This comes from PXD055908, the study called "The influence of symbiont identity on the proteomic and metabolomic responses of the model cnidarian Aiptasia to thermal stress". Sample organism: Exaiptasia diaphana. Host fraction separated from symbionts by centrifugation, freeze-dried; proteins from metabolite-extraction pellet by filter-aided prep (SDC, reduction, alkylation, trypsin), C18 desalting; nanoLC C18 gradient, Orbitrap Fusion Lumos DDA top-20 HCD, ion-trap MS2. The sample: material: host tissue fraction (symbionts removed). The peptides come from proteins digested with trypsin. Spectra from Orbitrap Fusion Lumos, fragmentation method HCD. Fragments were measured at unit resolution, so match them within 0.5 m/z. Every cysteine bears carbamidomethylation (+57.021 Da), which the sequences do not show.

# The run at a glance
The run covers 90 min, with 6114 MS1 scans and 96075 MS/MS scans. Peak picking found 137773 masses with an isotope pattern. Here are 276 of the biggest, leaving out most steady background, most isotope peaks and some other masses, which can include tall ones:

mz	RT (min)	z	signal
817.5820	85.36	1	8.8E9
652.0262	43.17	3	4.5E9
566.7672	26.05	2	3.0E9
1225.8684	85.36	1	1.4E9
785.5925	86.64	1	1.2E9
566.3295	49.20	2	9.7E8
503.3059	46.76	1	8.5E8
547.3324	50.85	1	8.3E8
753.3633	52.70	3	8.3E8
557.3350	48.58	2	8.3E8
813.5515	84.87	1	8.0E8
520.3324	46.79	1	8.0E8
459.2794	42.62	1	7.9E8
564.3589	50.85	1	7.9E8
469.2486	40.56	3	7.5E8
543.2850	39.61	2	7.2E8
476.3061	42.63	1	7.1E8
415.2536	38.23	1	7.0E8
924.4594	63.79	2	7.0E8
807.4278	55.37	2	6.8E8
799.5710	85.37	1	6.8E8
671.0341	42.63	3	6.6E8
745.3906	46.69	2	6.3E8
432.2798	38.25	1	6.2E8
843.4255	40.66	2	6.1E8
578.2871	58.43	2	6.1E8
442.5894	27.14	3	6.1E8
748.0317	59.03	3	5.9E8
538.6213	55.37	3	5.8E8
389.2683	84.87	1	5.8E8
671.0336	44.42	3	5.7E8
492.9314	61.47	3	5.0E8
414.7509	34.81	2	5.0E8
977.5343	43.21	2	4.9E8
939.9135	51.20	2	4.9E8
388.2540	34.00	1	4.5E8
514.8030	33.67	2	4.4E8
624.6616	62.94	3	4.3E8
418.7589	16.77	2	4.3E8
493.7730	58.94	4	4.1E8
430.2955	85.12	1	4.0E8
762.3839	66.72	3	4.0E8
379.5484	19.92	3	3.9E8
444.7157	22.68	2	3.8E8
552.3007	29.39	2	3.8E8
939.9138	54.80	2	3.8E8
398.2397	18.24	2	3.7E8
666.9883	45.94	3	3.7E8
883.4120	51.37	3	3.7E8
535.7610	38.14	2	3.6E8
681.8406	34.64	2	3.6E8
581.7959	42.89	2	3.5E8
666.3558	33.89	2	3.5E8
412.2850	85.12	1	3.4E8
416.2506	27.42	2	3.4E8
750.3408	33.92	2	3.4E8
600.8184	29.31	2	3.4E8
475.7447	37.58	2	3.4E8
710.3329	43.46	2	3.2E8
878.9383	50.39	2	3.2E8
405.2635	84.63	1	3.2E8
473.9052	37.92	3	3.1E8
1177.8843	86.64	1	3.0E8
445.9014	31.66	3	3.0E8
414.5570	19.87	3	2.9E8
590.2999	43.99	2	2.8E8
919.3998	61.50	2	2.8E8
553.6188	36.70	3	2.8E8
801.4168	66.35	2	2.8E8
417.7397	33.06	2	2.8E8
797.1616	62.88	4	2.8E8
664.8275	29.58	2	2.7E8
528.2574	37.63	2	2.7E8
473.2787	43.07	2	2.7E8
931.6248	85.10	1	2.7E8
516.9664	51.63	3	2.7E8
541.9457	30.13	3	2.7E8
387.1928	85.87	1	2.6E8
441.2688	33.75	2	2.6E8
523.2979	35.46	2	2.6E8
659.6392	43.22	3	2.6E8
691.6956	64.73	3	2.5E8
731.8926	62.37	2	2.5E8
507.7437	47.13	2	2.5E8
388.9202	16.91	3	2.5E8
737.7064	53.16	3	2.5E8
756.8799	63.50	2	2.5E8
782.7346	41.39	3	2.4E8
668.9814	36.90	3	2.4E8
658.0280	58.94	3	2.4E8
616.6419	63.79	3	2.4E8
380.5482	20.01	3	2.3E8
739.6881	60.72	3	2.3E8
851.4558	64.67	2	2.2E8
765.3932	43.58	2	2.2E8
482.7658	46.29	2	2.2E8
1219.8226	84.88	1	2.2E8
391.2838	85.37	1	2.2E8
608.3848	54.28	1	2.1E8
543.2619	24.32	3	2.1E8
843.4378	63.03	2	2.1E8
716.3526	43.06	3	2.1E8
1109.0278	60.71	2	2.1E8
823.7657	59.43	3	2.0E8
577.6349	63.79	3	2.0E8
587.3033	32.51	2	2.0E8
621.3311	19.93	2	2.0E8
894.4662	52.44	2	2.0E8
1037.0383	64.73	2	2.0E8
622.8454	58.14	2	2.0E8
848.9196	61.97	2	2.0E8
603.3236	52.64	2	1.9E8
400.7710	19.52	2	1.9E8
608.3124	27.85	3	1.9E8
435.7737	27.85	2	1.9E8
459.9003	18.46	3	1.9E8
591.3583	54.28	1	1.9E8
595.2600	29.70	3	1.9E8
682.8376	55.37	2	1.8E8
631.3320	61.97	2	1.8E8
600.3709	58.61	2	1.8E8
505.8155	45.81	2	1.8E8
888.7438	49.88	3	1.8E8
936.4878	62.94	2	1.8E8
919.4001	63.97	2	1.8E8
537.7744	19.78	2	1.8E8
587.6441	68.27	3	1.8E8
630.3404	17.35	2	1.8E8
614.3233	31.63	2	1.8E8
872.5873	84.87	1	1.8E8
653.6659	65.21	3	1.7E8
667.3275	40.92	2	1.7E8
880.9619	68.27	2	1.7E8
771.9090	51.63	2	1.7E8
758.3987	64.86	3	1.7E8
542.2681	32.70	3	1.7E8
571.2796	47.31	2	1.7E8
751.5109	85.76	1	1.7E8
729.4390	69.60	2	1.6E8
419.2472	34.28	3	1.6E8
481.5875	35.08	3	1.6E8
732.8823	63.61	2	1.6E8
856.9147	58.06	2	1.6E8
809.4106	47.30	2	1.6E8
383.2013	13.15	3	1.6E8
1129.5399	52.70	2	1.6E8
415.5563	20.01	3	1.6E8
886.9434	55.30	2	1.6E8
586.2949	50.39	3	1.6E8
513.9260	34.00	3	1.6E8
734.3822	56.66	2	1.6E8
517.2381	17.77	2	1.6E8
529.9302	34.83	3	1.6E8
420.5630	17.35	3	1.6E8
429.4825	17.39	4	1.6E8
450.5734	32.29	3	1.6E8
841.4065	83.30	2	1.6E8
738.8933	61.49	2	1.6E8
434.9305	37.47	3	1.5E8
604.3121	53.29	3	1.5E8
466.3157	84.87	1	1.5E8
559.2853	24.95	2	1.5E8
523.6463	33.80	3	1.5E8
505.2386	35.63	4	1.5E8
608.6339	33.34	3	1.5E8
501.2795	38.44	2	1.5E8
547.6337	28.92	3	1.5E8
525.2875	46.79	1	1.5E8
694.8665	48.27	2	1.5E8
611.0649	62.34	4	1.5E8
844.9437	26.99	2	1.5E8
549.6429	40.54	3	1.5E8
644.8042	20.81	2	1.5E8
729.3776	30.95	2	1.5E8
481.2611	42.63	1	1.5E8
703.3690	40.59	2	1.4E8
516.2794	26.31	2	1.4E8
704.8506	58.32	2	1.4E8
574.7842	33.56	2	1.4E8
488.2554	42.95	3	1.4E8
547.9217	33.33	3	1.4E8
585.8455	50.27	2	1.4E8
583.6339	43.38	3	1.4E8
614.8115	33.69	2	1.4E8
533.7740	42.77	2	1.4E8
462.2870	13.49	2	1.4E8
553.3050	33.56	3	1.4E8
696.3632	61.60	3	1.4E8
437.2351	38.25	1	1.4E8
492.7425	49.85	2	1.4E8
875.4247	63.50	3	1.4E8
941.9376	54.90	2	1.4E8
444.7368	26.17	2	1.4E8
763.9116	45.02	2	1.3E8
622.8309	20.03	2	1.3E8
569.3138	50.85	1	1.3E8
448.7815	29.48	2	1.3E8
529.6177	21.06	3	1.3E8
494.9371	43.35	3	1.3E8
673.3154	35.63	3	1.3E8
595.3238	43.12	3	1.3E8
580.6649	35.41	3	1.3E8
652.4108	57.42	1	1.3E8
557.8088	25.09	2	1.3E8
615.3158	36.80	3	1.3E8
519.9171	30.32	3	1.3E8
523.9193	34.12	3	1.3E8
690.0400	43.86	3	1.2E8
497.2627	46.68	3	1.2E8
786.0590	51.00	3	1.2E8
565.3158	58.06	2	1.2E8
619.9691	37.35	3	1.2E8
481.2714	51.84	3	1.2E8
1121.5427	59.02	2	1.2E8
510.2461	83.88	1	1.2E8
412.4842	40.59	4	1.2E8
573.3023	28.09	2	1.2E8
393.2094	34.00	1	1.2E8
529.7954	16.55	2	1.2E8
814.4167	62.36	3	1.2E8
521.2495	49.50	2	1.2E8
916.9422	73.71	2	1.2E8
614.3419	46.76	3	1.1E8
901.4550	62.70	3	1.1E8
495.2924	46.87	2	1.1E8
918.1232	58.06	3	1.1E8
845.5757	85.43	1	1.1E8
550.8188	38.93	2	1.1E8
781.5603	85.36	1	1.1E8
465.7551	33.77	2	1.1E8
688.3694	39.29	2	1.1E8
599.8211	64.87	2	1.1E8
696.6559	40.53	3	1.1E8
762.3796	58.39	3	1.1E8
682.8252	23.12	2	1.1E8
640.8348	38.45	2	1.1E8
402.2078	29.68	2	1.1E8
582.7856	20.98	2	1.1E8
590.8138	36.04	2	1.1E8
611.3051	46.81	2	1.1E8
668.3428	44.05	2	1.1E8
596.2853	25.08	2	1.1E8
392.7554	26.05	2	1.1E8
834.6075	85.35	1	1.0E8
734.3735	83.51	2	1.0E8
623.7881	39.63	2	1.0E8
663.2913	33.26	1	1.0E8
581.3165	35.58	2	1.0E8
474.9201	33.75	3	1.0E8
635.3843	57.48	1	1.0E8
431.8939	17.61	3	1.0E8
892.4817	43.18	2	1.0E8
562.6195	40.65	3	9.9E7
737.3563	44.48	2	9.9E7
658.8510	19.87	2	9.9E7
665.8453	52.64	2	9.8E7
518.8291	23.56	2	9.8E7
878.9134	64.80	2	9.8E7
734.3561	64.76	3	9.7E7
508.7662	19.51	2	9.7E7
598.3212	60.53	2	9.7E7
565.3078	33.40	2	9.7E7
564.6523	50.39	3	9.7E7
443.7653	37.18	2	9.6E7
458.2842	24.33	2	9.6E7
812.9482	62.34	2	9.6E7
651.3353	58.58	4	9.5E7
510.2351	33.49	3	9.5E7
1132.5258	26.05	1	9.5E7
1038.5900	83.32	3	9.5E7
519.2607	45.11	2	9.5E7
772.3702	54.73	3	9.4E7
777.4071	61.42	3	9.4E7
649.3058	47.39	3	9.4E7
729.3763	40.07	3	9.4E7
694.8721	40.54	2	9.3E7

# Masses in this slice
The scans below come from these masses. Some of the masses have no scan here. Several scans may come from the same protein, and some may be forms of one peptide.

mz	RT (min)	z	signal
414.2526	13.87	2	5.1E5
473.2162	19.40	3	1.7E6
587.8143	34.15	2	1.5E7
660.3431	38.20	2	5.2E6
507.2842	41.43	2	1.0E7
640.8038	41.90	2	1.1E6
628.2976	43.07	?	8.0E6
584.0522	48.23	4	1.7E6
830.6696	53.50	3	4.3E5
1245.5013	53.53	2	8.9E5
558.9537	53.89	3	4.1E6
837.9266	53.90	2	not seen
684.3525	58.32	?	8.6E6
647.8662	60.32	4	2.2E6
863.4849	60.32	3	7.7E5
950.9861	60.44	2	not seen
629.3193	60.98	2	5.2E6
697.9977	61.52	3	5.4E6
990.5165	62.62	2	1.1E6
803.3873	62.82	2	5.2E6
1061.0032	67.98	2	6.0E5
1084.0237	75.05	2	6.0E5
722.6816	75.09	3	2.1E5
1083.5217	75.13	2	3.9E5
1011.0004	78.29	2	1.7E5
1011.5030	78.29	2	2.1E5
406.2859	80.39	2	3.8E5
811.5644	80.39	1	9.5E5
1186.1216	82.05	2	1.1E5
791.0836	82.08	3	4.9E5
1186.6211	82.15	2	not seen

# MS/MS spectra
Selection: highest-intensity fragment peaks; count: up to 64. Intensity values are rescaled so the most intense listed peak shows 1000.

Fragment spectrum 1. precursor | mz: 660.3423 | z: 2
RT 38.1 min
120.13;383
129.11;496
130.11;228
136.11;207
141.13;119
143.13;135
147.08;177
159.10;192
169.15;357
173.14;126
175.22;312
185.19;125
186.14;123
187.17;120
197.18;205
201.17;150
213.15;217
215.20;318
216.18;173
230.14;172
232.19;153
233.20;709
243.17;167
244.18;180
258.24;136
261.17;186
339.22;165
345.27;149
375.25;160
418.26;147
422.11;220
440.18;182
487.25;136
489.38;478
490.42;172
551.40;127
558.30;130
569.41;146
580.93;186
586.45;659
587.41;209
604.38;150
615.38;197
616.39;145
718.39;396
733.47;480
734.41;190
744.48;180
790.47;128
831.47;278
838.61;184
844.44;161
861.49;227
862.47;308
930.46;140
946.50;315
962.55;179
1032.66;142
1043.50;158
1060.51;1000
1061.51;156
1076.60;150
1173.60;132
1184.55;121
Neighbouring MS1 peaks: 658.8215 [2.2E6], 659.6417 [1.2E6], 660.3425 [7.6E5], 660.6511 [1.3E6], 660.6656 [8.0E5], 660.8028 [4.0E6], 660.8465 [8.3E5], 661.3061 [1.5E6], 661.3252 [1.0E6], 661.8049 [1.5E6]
Peptide call: ELNTQFPNSIR isolated at M+1, 99%
Annotated peaks: 175.22 -> y1 | 375.25 -> y3 | 489.38 -> y4 | 586.45 -> y5 | 733.47 -> y6 | 861.49 -> y7 | 962.55 -> y8 | 1076.60 -> y9 | 243.17 -> b2 | 339.22 -> b3-H2O | 215.20 -> a2 | 569.41 -> y5-NH3 or b5-NH3 | 120.13 -> imm(F) | 490.42 -> y4+i | 587.41 -> y5+i | 734.41 -> y6+i

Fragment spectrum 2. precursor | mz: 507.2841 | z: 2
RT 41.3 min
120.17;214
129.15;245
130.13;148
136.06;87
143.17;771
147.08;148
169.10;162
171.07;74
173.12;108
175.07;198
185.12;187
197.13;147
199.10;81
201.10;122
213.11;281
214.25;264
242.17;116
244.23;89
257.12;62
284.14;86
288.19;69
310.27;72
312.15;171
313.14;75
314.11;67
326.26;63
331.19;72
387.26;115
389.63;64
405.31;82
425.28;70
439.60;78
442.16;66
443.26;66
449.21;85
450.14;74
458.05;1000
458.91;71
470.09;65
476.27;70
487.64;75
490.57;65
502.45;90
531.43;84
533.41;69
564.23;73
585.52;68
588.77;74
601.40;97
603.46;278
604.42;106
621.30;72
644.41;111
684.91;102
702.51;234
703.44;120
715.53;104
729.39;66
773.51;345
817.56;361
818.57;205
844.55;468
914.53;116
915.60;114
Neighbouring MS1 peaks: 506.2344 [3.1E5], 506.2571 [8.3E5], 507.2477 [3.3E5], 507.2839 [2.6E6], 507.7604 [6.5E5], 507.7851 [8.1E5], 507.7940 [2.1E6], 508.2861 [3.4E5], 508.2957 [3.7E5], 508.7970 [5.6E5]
Peptide call: VPDVTDVIR, 99%
Annotated peaks: 175.07 -> y1 | 288.19 -> y2 | 387.26 -> y3 | 502.45 -> y4 | 603.46 -> y5 | 702.51 -> y6 | 817.56 -> y7 | 914.53 -> y8 | 458.05 -> y8^2 | 197.13 -> b2 | 312.15 -> b3 | 169.10 -> a2 | 284.14 -> a3 | 604.42 -> y5+i | 703.44 -> y6+i | 818.57 -> y7+i

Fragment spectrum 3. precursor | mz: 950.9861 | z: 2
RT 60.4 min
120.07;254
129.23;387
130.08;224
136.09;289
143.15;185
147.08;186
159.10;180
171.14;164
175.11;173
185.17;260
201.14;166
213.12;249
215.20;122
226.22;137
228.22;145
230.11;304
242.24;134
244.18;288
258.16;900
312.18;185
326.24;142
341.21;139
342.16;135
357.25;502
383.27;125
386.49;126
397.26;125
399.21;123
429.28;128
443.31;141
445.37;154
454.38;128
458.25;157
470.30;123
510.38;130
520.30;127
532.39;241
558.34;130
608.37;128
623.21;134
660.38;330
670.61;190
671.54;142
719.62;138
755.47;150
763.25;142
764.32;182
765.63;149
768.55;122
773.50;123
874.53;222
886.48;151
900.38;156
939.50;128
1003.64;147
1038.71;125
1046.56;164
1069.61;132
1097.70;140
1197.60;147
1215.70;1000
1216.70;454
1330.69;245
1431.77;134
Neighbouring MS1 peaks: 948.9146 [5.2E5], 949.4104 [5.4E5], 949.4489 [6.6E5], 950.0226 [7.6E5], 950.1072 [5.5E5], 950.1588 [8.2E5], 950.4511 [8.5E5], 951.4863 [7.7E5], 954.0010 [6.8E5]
Peptide call: WAVLTDPDETLGASGAGIK, 99%
Annotated peaks: 147.08 -> y1 | 445.37 -> y5 | 532.39 -> y6 | 660.38 -> y8 | 773.50 -> y9 | 874.53 -> y10 | 1003.64 -> y11 | 1215.70 -> y13 | 608.37 -> y13^2 | 1330.69 -> y14 | 1431.77 -> y15 | 258.16 -> b2 | 357.25 -> b3 | 470.30 -> b4 | 129.23 -> y1-H2O | 242.24 -> y2-H2O | 1197.60 -> y13-H2O | 230.11 -> a2 | 755.47 -> a7 or y9-H2O | 1216.70 -> y13+i

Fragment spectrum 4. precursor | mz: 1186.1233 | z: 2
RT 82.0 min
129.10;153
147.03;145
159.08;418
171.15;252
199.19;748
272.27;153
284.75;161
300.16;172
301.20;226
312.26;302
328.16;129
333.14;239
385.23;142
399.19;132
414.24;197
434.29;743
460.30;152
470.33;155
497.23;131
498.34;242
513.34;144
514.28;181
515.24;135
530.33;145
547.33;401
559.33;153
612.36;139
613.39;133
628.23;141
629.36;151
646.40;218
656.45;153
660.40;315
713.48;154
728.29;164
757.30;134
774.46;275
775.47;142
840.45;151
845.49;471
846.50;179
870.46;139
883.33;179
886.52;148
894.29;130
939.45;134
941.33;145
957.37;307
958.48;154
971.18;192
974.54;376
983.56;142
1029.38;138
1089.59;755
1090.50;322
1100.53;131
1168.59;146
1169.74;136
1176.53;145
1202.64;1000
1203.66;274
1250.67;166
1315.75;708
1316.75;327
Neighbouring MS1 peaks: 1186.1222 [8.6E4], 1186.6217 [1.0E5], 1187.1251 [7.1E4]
Peptide call: VVIWNTEDVLLDEANLITGEK, 99%
Annotated peaks: 147.03 -> y1 | 333.14 -> y3 | 434.29 -> y4 | 547.33 -> y5 | 660.40 -> y6 | 774.46 -> y7 | 845.49 -> y8 | 974.54 -> y9 | 1089.59 -> y10 | 1202.64 -> y11 | 1315.75 -> y12 | 199.19 -> b2 | 312.26 -> b3 | 498.34 -> b4 | 612.36 -> b5 | 713.48 -> b6 | 957.37 -> b8 | 129.10 -> y1-H2O | 530.33 -> y5-NH3 | 939.45 -> b8-H2O | 171.15 -> a2 | 470.33 -> a4 | 159.08 -> imm(W) | 775.47 -> y7+i | 846.50 -> y8+i | 958.48 -> b8+i | 1090.50 -> y10+i | 1203.66 -> y11+i | 1316.75 -> y12+i

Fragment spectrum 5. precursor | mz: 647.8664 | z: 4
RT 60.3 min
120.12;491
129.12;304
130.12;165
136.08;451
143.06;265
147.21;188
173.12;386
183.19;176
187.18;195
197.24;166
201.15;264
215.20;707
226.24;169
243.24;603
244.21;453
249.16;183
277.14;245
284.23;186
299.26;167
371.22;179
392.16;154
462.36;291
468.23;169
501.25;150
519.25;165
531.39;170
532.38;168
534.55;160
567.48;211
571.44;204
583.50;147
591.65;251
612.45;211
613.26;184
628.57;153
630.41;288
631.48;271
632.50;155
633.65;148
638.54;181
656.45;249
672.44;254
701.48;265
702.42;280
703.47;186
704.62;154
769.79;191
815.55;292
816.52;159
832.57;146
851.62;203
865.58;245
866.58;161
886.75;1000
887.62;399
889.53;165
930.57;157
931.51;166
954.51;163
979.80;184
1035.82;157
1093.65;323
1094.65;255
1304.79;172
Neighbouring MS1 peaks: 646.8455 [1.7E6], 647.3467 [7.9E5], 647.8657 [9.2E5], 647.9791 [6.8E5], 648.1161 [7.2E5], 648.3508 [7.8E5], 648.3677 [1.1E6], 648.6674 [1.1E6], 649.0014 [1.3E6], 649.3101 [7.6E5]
Peptide call: LEFELGQPLEKPLTQGQLAVLHK, 99%
Annotated peaks: 147.21 -> y1 | 284.23 -> y2 | 567.48 -> y5 | 865.58 -> y8 | 1304.79 -> y12 | 886.75 -> y16^2 | 591.65 -> y16^3 | 1035.82 -> y19^2 | 243.24 -> b2 | 519.25 -> b4 | 129.12 -> y1-H2O | 501.25 -> b4-H2O | 215.20 -> a2 | 120.12 -> imm(F) | 866.58 -> y8+i

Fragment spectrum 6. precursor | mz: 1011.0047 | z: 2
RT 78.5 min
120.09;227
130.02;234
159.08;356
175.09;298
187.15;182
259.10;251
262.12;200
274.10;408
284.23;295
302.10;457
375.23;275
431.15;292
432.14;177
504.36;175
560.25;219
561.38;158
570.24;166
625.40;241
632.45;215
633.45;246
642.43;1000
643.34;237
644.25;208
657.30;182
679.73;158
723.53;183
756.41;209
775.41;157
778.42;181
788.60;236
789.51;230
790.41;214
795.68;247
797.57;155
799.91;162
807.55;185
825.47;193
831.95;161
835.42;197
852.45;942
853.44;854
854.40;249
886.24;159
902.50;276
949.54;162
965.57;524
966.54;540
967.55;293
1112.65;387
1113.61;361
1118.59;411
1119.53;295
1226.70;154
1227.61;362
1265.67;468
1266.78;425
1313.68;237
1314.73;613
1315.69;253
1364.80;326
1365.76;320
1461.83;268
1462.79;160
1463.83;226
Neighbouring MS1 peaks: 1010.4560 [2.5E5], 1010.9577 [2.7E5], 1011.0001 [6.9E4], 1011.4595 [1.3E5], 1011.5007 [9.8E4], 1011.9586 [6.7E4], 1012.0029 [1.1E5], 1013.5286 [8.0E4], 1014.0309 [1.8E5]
Peptide call: WNEQVVFSELFPPLCR, 99%
Annotated peaks: 175.09 -> y1 | 642.43 -> y5 | 902.50 -> y7 | 1118.59 -> y9 | 1265.67 -> y10 | 633.45 -> y10^2 | 1364.80 -> y11 | 1463.83 -> y12 | 657.30 -> b5 | 756.41 -> b6 | 431.15 -> y3-NH3 | 625.40 -> y5-NH3 | 723.53 -> y12-H2O^2 | 284.23 -> b2-NH3 | 120.09 -> imm(F) | 643.34 -> y5+i | 1266.78 -> y10+i | 1365.76 -> y11+i

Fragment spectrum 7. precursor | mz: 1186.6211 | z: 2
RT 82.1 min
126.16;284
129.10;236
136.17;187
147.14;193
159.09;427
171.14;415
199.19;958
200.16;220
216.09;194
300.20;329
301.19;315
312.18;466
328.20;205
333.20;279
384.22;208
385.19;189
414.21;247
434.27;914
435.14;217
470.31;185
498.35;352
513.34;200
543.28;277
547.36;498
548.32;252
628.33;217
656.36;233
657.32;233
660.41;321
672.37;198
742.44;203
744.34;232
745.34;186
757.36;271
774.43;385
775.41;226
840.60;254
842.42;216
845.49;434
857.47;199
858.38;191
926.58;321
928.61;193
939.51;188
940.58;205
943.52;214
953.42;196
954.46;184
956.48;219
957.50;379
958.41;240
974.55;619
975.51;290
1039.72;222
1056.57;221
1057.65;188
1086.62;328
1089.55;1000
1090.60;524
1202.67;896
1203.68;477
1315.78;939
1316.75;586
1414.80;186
Peptide call: VVIWNTEDVLLDEANLITGEK isolated at M+1, 99%
Annotated peaks: 147.14 -> y1 | 333.20 -> y3 | 434.27 -> y4 | 547.36 -> y5 | 660.41 -> y6 | 774.43 -> y7 | 845.49 -> y8 | 974.55 -> y9 | 1089.55 -> y10 | 1202.67 -> y11 | 1315.78 -> y12 | 1414.80 -> y13 | 199.19 -> b2 | 312.18 -> b3 | 498.35 -> b4 | 842.42 -> b7 | 957.50 -> b8 | 1056.57 -> b9 | 129.10 -> y1-H2O | 757.36 -> y7-NH3 | 956.48 -> y9-H2O | 928.61 -> y17-H2O^2 | 939.51 -> b8-H2O | 940.58 -> b8-NH3 | 171.14 -> a2 | 470.31 -> a4 | 159.09 -> imm(W) | 435.14 -> y4+i | 775.41 -> y7+i | 958.41 -> b8+i | 975.51 -> y9+i | 1057.65 -> b9+i | 1090.60 -> y10+i | 1203.68 -> y11+i | 1316.75 -> y12+i

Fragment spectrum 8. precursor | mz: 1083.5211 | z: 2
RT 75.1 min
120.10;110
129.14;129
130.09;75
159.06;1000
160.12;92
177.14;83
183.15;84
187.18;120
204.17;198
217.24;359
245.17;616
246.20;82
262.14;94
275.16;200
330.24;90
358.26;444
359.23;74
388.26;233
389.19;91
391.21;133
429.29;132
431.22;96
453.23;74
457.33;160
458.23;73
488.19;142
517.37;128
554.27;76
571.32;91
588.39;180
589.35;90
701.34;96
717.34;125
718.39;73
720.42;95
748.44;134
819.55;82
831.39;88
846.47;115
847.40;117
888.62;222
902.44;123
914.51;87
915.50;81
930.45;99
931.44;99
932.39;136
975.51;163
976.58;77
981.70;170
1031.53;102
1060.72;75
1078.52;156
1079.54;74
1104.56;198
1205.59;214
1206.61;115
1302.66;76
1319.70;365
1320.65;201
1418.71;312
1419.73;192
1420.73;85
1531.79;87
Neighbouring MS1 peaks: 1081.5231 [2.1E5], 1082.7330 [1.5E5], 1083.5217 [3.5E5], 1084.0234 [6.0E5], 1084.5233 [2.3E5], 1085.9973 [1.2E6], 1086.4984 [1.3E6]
Peptide call: GFWPFIVNTEEEEAELAGK, 99%
Annotated peaks: 204.17 -> y2 | 275.16 -> y3 | 388.26 -> y4 | 517.37 -> y5 | 588.39 -> y6 | 717.34 -> y7 | 846.47 -> y8 | 975.51 -> y9 | 1104.56 -> y10 | 1205.59 -> y11 | 1319.70 -> y12 | 1418.71 -> y13 | 1531.79 -> y14 | 888.62 -> y16^2 | 981.70 -> y17^2 | 391.21 -> b3 | 488.19 -> b4 | 748.44 -> b6 | 847.40 -> b7 | 129.14 -> y1-H2O | 571.32 -> y6-NH3 | 177.14 -> a2 | 720.42 -> a6 | 819.55 -> a7 | 187.18 -> y2-NH3 or b2-H2O | 120.10 -> imm(F) | 159.06 -> imm(W) | 589.35 -> y6+i | 718.39 -> y7+i | 976.58 -> y9+i | 1206.61 -> y11+i | 1419.73 -> y13+i

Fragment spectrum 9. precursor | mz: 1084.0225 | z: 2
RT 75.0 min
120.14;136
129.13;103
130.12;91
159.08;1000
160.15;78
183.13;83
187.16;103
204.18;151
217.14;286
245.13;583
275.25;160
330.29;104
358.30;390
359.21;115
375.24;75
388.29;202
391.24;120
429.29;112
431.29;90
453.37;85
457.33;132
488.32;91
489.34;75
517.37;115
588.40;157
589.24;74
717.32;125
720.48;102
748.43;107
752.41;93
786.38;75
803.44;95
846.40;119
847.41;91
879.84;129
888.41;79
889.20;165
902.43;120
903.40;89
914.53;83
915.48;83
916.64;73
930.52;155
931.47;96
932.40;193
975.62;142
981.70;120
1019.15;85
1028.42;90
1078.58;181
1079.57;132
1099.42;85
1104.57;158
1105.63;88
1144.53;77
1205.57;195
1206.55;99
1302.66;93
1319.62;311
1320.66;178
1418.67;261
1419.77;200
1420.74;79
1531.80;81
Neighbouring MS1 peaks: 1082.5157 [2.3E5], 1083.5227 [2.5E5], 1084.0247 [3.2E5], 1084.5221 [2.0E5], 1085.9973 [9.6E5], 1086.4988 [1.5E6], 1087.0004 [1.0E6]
Peptide call: GFWPFIVNTEEEEAELAGK isolated at M+1, 99%
Annotated peaks: 204.18 -> y2 | 275.25 -> y3 | 388.29 -> y4 | 517.37 -> y5 | 588.40 -> y6 | 717.32 -> y7 | 846.40 -> y8 | 975.62 -> y9 | 1104.57 -> y10 | 1205.57 -> y11 | 1319.62 -> y12 | 1418.67 -> y13 | 1531.80 -> y14 | 888.41 -> y16^2 | 981.70 -> y17^2 | 391.24 -> b3 | 748.43 -> b6 | 129.13 -> y1-H2O | 1302.66 -> b11-H2O | 720.48 -> a6 | 187.16 -> b2-H2O or y2-NH3 | 488.32 -> b4 or y9^2 | 120.14 -> imm(F) | 159.08 -> imm(W) | 589.24 -> y6+i | 1105.63 -> y10+i | 1206.55 -> y11+i | 1419.77 -> y13+i

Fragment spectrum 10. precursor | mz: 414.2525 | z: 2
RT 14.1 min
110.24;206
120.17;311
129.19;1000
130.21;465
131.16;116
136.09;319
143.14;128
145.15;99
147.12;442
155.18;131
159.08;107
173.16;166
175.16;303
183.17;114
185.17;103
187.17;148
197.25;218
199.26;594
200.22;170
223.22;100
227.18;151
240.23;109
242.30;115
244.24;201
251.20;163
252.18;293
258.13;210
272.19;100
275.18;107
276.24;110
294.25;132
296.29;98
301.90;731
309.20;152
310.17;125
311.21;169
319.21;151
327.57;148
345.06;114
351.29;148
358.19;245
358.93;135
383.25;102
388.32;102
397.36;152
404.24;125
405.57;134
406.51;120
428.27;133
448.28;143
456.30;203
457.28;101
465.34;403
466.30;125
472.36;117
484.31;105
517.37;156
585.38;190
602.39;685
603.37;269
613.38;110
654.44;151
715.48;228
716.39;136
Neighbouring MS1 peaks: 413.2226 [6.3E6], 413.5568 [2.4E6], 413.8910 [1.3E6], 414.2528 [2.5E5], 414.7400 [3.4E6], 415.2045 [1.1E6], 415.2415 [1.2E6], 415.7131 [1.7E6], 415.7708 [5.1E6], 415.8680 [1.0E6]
Peptide call: KINIDPK, 55%; or DGAVPIKK, 10%
Another sequence also explains some of the peaks.
Annotated peaks under the best match: 147.12 -> y1 | 244.24 -> y2 | 472.36 -> y4 | 242.30 -> b2 | 129.19 -> y1-H2O

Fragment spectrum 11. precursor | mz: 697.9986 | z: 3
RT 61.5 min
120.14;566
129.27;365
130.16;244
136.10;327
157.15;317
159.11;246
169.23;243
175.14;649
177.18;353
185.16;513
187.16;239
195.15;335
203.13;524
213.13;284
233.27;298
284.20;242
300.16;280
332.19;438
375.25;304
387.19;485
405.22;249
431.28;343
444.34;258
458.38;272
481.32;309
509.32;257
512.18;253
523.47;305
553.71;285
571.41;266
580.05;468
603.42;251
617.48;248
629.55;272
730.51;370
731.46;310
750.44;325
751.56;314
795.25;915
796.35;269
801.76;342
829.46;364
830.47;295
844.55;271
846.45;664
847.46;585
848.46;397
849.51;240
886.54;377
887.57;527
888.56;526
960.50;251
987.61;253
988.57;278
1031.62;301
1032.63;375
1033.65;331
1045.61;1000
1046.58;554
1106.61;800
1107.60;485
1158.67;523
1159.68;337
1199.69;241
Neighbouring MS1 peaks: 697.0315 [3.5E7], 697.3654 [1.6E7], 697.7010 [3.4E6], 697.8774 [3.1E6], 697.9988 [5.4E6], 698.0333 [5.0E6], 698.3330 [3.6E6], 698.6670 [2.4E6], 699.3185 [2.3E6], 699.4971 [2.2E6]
Peptide call: DSDSVSDEVIGTHFIDLSR, 99%
Annotated peaks: 175.14 -> y1 | 375.25 -> y3 | 603.42 -> y5 | 750.44 -> y6 | 887.57 -> y7 | 444.34 -> y7^2 | 988.57 -> y8 | 1045.61 -> y9 | 523.47 -> y9^2 | 1158.67 -> y10 | 580.05 -> y10^2 | 629.55 -> y11^2 | 795.25 -> y14^2 | 844.55 -> y15^2 | 203.13 -> b2 | 405.22 -> b4 | 801.76 -> b15^2 | 157.15 -> y1-H2O | 300.16 -> b3-H2O | 387.19 -> b4-H2O or y10^3 | 120.14 -> imm(F) | 1046.58 -> y9+i | 1159.68 -> y10+i

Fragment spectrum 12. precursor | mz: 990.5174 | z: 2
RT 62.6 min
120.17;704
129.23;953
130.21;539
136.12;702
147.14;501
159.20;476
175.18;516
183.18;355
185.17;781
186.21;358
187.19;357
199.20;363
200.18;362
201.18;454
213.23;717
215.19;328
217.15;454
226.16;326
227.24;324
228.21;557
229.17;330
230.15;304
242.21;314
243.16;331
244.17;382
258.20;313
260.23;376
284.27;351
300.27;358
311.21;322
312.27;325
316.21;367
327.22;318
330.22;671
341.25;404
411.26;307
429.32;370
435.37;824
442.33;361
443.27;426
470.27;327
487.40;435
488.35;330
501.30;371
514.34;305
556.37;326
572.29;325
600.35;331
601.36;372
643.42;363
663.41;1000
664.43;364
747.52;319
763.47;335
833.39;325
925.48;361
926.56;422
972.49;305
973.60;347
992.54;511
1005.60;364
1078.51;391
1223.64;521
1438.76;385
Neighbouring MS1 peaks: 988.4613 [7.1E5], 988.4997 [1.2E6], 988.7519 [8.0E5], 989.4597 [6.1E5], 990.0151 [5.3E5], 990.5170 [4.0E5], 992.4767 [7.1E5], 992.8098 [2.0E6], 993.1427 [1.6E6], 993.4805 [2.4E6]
Peptide call: VLSELTNGCNQYLNLIK isolated at M+1, 95%
Annotated peaks: 147.14 -> y1 | 260.23 -> y2 | 487.40 -> y4 | 600.35 -> y5 | 763.47 -> y6 | 1005.60 -> y8 | 213.23 -> b2 | 300.27 -> b3 | 429.32 -> b4 | 643.42 -> b6 | 129.23 -> y1-H2O | 242.21 -> y2-H2O | 411.26 -> b4-H2O | 185.17 -> a2 | 136.12 -> imm(Y)

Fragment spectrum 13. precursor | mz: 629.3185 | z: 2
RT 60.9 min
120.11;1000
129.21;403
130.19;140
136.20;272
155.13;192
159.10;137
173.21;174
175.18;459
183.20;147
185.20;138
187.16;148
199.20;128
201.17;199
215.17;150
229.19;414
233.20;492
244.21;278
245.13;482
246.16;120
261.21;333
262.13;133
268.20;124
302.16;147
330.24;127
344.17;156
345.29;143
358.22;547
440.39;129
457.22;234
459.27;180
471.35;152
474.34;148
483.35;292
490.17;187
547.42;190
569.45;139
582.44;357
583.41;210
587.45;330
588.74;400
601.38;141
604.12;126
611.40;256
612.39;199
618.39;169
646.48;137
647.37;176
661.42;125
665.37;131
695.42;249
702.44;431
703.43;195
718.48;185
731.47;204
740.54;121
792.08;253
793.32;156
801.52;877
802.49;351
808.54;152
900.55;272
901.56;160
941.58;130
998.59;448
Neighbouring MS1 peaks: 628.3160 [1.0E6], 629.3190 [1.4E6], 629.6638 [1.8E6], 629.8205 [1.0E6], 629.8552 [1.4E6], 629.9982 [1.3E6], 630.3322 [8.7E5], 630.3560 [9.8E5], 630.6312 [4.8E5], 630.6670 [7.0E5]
Peptide call: [+42.0106]-ADEVVDLEVAR, 99%
Annotated peaks: 175.18 -> y1 | 345.29 -> y3 | 474.34 -> y4 | 587.45 -> y5 | 702.44 -> y6 | 801.52 -> y7 | 900.55 -> y8 | 229.19 -> b2 | 358.22 -> b3 | 457.22 -> b4 | 201.17 -> a2 | 330.24 -> a3 | 703.43 -> y6+i | 802.49 -> y7+i | 901.56 -> y8+i

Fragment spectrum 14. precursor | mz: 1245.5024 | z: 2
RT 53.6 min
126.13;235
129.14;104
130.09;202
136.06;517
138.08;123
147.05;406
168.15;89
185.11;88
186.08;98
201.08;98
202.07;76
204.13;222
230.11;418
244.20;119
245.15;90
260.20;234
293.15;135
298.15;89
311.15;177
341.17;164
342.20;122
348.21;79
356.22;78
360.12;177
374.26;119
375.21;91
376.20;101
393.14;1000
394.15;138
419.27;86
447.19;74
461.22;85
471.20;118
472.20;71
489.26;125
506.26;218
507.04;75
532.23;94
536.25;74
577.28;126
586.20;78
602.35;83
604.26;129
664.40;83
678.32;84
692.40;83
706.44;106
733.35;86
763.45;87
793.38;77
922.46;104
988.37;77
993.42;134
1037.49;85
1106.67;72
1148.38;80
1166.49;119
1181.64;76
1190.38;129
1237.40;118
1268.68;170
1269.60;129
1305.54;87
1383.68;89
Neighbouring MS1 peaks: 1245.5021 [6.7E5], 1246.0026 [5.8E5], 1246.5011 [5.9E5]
Peptide call: NDYLAEGYDKVDDEDEEDDLQ, 99%
Annotated peaks: 147.05 -> y1 | 260.20 -> y2 | 230.11 -> b2 | 393.14 -> b3 | 506.26 -> b4 | 577.28 -> b5 | 706.44 -> b6 | 763.45 -> b7 | 1268.68 -> b11 | 1383.68 -> b12 | 692.40 -> b12^2 | 129.14 -> y1-H2O | 130.09 -> y1-NH3 | 602.35 -> y5-NH3 | 376.20 -> b3-NH3 | 489.26 -> b4-NH3 | 678.32 -> a6 | 136.06 -> imm(Y) | 394.15 -> b3+i | 1269.60 -> b11+i

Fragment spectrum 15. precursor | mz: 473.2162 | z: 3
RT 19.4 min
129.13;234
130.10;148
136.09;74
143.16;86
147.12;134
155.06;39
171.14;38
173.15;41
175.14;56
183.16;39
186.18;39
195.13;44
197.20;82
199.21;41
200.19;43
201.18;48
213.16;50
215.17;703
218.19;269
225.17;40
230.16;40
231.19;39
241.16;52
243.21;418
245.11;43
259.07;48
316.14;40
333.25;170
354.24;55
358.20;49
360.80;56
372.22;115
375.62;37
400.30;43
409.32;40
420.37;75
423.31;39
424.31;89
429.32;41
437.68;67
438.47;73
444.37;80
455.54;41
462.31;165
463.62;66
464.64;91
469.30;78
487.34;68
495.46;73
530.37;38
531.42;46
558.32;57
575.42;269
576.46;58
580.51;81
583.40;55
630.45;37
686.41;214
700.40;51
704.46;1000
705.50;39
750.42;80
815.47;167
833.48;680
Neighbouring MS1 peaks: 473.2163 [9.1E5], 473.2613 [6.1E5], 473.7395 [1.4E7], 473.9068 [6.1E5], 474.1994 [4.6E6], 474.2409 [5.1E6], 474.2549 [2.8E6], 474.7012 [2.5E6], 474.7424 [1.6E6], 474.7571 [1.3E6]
Peptide call: EEGLDGPHYSTGR, 99%
Annotated peaks: 175.14 -> y1 | 333.25 -> y3 | 420.37 -> y4 | 360.80 -> y6^2 | 437.68 -> y8^2 | 495.46 -> y9^2 | 580.51 -> y11^2 | 259.07 -> b2 | 215.17 -> b4^2 or y2-NH3 | 136.09 -> imm(Y)

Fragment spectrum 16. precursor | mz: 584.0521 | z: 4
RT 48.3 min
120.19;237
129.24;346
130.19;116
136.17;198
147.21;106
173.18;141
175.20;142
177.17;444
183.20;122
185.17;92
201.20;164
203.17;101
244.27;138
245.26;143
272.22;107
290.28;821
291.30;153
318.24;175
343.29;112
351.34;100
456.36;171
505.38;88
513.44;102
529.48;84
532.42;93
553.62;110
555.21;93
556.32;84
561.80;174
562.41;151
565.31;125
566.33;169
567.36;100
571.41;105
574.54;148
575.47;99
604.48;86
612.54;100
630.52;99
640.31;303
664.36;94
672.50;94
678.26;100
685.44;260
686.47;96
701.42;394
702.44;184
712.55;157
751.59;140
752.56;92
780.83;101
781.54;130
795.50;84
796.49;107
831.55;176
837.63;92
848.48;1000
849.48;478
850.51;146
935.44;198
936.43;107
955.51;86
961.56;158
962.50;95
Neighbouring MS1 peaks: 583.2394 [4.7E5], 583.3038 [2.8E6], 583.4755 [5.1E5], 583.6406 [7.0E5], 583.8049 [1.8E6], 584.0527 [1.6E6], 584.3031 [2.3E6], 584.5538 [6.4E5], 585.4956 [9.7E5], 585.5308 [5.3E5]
Peptide call: DGENPFIHSLTPPVKPVTNDR, 99%
Annotated peaks: 175.20 -> y1 | 290.28 -> y2 | 505.38 -> y4 | 701.42 -> y6 | 351.34 -> y6^2 | 561.80 -> y10^2 | 612.54 -> y11^2 | 712.55 -> y13^2 | 780.83 -> y14^2 | 837.63 -> y15^2 | 640.31 -> y17^3 | 173.18 -> b2 | 513.44 -> y9^2 or b5 | 120.19 -> imm(F) | 702.44 -> y6+i

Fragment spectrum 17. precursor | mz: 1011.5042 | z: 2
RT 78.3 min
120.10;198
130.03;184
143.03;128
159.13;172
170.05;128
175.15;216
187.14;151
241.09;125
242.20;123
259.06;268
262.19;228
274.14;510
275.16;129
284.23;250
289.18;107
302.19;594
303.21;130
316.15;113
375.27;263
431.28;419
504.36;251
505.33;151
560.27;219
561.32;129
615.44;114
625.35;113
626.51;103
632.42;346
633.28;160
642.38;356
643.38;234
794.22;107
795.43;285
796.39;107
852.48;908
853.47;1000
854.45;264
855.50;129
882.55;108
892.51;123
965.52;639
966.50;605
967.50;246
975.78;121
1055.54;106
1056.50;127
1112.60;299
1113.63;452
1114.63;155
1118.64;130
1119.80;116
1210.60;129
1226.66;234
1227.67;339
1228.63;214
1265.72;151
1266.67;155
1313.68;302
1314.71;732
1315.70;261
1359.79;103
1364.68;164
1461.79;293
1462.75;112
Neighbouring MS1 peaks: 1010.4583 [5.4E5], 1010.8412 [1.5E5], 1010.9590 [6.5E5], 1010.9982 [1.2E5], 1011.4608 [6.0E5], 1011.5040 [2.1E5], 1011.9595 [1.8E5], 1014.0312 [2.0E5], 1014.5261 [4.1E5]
Peptide call: WNEQVVFSELFPPLCR isolated at M+1, 60%; or WN[+0.9840]EQVVFSELFPPLCR, 15%
A deamidated peptide is hard to tell from a heavier isotope of the unmodified one.
Annotated peaks under the best match: 175.15 -> y1 | 642.38 -> y5 | 1118.64 -> y9 | 1265.72 -> y10 | 1364.68 -> y11 | 431.28 -> y3-NH3 | 625.35 -> y5-NH3 | 284.23 -> b2-NH3 | 120.10 -> imm(F) | 1119.80 -> y9+i

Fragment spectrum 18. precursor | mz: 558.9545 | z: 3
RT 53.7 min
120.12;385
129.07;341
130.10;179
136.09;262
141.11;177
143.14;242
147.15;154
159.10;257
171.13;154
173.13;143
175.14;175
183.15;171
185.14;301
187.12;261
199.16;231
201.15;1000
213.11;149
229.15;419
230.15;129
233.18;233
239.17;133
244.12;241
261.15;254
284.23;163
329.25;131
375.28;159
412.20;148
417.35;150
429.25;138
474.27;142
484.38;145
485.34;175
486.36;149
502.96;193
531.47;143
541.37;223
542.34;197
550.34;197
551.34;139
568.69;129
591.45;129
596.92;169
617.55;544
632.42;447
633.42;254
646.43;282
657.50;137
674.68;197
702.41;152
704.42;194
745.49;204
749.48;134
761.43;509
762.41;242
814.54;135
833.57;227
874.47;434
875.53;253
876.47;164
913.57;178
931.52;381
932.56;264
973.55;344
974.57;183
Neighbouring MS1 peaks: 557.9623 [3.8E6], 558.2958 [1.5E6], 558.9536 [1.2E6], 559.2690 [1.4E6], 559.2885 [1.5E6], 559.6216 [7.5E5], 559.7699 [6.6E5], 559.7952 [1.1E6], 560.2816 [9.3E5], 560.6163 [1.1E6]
Peptide call: DLVNPYVEVSFAGHK, 99%
Annotated peaks: 147.15 -> y1 | 284.23 -> y2 | 412.20 -> y4 | 646.43 -> y6 | 745.49 -> y7 | 874.47 -> y8 | 973.55 -> y9 | 568.69 -> y10^2 | 617.55 -> y11^2 | 674.68 -> y12^2 | 229.15 -> b2 | 702.41 -> b6 | 632.42 -> b11^2 | 129.07 -> y1-H2O | 541.37 -> y5-H2O | 201.15 -> a2 | 120.12 -> imm(F) | 136.09 -> imm(Y) | 875.53 -> y8+i | 974.57 -> y9+i

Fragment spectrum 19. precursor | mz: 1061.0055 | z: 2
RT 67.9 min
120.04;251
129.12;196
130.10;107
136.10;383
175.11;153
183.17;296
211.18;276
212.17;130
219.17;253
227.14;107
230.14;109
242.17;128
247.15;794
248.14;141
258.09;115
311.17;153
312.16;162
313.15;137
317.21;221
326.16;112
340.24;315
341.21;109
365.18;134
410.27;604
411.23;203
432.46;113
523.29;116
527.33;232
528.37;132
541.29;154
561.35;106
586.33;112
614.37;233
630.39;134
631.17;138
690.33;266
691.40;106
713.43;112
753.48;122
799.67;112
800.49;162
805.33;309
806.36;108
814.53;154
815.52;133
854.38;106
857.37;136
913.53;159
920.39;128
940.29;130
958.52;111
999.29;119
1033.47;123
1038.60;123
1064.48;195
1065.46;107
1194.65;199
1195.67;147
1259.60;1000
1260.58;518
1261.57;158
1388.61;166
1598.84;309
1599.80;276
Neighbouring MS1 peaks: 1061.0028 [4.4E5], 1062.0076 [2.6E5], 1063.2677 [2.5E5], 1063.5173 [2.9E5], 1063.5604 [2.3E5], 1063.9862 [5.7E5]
Peptide call: VFYLPIEPELDDEEDAAR, 99%
Annotated peaks: 175.11 -> y1 | 317.21 -> y3 | 561.35 -> y5 | 690.33 -> y6 | 805.33 -> y7 | 920.39 -> y8 | 1033.47 -> y9 | 1259.60 -> y11 | 630.39 -> y11^2 | 1388.61 -> y12 | 1598.84 -> y14 | 247.15 -> b2 | 410.27 -> b3 | 523.29 -> b4 | 230.14 -> b2-NH3 | 219.17 -> a2 | 120.04 -> imm(F) | 136.10 -> imm(Y) | 411.23 -> b3+i | 691.40 -> y6+i | 806.36 -> y7+i | 1260.58 -> y11+i | 1599.80 -> y14+i

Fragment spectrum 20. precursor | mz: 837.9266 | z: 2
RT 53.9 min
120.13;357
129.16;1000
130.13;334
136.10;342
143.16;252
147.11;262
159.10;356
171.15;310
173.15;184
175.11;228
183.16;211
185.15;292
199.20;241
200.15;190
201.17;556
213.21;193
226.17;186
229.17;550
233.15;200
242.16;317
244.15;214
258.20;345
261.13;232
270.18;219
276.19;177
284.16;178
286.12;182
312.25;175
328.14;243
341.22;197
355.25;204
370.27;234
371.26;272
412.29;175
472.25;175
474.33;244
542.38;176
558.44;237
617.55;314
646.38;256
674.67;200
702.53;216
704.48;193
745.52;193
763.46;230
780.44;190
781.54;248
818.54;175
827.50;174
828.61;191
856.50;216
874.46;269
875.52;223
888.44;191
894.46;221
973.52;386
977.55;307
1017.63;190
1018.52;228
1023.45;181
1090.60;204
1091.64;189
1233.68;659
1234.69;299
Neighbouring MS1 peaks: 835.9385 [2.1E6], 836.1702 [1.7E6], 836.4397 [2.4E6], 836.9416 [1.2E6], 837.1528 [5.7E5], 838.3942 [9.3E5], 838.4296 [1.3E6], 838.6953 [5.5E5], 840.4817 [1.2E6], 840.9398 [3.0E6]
Same neutral mass as scan 18, at another charge and at about the same time. Recurring here: scan 18's y1, y2, y4, y6, y7, y8, y9 and y11^2.
Peptide call: DLVNPYVEVSFAGHK, 99%
Annotated peaks: 147.11 -> y1 | 284.16 -> y2 | 341.22 -> y3 | 412.29 -> y4 | 646.38 -> y6 | 745.52 -> y7 | 874.46 -> y8 | 973.52 -> y9 | 1233.68 -> y11 | 617.55 -> y11^2 | 780.44 -> y14^2 | 229.17 -> b2 | 328.14 -> b3 | 129.16 -> y1-H2O | 201.17 -> a2 | 120.13 -> imm(F) | 136.10 -> imm(Y) | 1234.69 -> y11+i

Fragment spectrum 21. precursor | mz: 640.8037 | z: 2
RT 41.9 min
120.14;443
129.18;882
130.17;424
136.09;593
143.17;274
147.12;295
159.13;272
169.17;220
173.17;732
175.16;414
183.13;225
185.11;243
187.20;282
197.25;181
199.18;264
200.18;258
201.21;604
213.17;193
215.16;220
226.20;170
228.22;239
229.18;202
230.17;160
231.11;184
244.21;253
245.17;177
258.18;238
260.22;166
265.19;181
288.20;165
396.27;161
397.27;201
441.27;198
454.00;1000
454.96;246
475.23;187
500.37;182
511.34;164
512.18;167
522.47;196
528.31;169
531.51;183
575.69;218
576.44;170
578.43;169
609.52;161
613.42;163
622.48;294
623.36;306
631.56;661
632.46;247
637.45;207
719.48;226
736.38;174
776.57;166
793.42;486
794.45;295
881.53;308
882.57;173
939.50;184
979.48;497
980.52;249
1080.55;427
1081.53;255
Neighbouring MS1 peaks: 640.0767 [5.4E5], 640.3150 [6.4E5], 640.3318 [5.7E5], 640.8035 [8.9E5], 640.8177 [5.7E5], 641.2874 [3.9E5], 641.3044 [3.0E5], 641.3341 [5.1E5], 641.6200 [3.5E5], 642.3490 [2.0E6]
Peptide call: SLTGEGNFNWR, 95%
Annotated peaks: 175.16 -> y1 | 475.23 -> y3 | 622.48 -> y4 | 736.38 -> y5 | 793.42 -> y6 | 397.27 -> y6^2 | 979.48 -> y8 | 1080.55 -> y9 | 201.21 -> b2 | 183.13 -> b2-H2O | 173.17 -> a2 | 631.56 -> parent-H2O^2 | 120.14 -> imm(F) | 159.13 -> imm(W) | 794.45 -> y6+i | 980.52 -> y8+i | 1081.53 -> y9+i

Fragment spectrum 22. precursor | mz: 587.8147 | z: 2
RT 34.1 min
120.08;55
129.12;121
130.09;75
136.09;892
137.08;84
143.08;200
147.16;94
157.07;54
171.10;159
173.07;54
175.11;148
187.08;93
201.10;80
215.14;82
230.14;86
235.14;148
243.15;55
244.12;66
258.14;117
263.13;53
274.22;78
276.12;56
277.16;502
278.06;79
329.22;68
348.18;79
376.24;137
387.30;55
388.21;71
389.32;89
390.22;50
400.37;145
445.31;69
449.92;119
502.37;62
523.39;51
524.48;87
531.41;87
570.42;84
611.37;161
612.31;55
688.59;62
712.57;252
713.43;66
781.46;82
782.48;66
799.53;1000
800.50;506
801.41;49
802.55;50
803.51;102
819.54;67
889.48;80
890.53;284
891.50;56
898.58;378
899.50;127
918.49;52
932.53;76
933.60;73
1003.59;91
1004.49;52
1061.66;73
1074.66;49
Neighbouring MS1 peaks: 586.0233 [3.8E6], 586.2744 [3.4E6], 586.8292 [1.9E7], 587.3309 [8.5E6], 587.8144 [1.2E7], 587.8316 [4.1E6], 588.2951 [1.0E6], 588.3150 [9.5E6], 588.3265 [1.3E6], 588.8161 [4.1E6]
Peptide call: [+42.0106]-AYVSTSHLVR, 99%
Annotated peaks: 175.11 -> y1 | 274.22 -> y2 | 387.30 -> y3 | 524.48 -> y4 | 611.37 -> y5 | 712.57 -> y6 | 799.53 -> y7 | 400.37 -> y7^2 | 898.58 -> y8 | 449.92 -> y8^2 | 1061.66 -> y9 | 531.41 -> y9^2 | 277.16 -> b2 | 376.24 -> b3 | 157.07 -> y1-H2O | 781.46 -> y7-H2O | 445.31 -> b4-H2O | 348.18 -> a3 | 136.09 -> imm(Y) | 612.31 -> y5+i | 713.43 -> y6+i | 800.50 -> y7+i | 899.50 -> y8+i

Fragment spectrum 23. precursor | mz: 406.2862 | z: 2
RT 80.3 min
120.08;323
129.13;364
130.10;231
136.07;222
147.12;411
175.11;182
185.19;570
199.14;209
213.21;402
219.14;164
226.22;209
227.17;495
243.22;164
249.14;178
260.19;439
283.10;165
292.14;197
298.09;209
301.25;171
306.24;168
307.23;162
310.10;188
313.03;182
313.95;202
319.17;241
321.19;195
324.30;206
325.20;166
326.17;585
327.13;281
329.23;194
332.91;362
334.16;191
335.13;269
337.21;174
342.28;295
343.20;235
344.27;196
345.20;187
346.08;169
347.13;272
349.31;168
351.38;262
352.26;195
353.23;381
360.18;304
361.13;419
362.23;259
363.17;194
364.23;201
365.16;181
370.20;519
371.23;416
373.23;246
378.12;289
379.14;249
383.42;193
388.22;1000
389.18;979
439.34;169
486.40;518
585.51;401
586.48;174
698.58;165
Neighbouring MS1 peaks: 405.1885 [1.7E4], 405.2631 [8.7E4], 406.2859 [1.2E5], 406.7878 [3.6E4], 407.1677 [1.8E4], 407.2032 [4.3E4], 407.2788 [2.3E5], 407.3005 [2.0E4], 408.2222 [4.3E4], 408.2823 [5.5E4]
Peptide call: [+42.0106]-ALVLLLK, 99%
Annotated peaks: 147.12 -> y1 | 260.19 -> y2 | 373.23 -> y3 | 486.40 -> y4 | 585.51 -> y5 | 698.58 -> y6 | 227.17 -> b2 | 326.17 -> b3 | 439.34 -> b4 | 129.13 -> y1-H2O | 243.22 -> y2-NH3 | 199.14 -> a2 | 586.48 -> y5+i

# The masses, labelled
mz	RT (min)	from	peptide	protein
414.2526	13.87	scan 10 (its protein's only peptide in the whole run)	KINIDPK (uncertain)	ShKT domain-containing protein (A0A913YFX2), if the peptide is right (rests on one peptide)
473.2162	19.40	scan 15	EEGLDGPHYSTGR	C2 domain-containing protein (A0A913XBU8)
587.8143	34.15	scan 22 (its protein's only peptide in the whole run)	[+42.0106]-AYVSTSHLVR	NADH dehydrogenase [ubiquinone] 1 beta subcomplex subunit 9 (A0A913WUR6) (rests on one peptide)
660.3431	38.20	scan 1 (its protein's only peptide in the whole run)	ELNTQFPNSIR isolated at M+1	ER membrane protein complex subunit 2 (A0A913Y3T1) (rests on one peptide)
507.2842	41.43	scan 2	VPDVTDVIR	Uncharacterized protein (A0A913WSK1)
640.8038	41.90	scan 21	SLTGEGNFNWR	C2 domain-containing protein (A0A913XBU8)
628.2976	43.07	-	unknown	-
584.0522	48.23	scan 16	DGENPFIHSLTPPVKPVTNDR	C2 domain-containing protein (A0A913XBU8)
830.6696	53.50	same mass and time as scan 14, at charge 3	NDYLAEGYDKVDDEDEEDDLQ	Uncharacterized protein (A0A913WSK1)
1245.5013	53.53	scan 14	NDYLAEGYDKVDDEDEEDDLQ	Uncharacterized protein (A0A913WSK1)
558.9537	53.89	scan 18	DLVNPYVEVSFAGHK	C2 domain-containing protein (A0A913XBU8)
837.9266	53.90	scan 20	DLVNPYVEVSFAGHK	C2 domain-containing protein (A0A913XBU8)
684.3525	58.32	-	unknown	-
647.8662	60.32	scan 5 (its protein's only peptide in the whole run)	LEFELGQPLEKPLTQGQLAVLHK	Ropporin-1-like protein (A0A913X6A1) (rests on one peptide)
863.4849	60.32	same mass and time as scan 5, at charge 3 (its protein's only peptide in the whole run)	LEFELGQPLEKPLTQGQLAVLHK	Ropporin-1-like protein (A0A913X6A1) (rests on one peptide)
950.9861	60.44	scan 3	WAVLTDPDETLGASGAGIK	C2 domain-containing protein (A0A913XBU8)
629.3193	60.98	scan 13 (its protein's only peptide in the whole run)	[+42.0106]-ADEVVDLEVAR	ER membrane protein complex subunit 2 (A0A913Y3T1) (rests on one peptide)
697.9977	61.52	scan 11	DSDSVSDEVIGTHFIDLSR	C2 domain-containing protein (A0A913XBU8)
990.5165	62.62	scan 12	VLSELTNGCNQYLNLIK isolated at M+1	C2 domain-containing protein (A0A913XBU8)
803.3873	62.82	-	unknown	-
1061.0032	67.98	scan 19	VFYLPIEPELDDEEDAAR	dCMP deaminase (A0A913XIQ5)
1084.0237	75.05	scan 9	GFWPFIVNTEEEEAELAGK isolated at M+1	C2 domain-containing protein (A0A913XBU8)
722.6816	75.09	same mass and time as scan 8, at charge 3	GFWPFIVNTEEEEAELAGK	C2 domain-containing protein (A0A913XBU8)
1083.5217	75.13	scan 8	GFWPFIVNTEEEEAELAGK	C2 domain-containing protein (A0A913XBU8)
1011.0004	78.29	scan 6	WNEQVVFSELFPPLCR	C2 domain-containing protein (A0A913XBU8)
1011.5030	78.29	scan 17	WNEQVVFSELFPPLCR isolated at M+1 (uncertain)	C2 domain-containing protein (A0A913XBU8), if the peptide is right
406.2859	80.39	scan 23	[+42.0106]-ALVLLLK	C2 domain-containing protein (A0A913XBU8)
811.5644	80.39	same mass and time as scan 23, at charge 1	[+42.0106]-ALVLLLK	C2 domain-containing protein (A0A913XBU8)
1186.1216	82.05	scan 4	VVIWNTEDVLLDEANLITGEK	C2 domain-containing protein (A0A913XBU8)
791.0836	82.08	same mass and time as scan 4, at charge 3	VVIWNTEDVLLDEANLITGEK	C2 domain-containing protein (A0A913XBU8)
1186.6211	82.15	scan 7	VVIWNTEDVLLDEANLITGEK isolated at M+1	C2 domain-containing protein (A0A913XBU8)

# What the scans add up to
- Scans 1 and 13: 2 peptides of ER membrane protein complex subunit 2 (A0A913Y3T1). These scans cover residues 2-12 and 74-84 of its 293 residues.
- Scans 2 and 14: 2 peptides of Uncharacterized protein (A0A913WSK1). These scans cover residues 34-42 and 109-129 of its 129 residues.
- Scans 3, 4, 6, 7, 8, 9, 11, 12, 15, 16, 18, 20, 21 and 23: 11 peptides of C2 domain-containing protein (A0A913XBU8). These scans cover residues 2-8, 358-376, 455-469, 483-498, 506-524, 693-713, 778-794, 1599-1611, 1711-1731, 1757-1767 and 1863-1881 of its 1972 residues. Scan 17 may belong here too.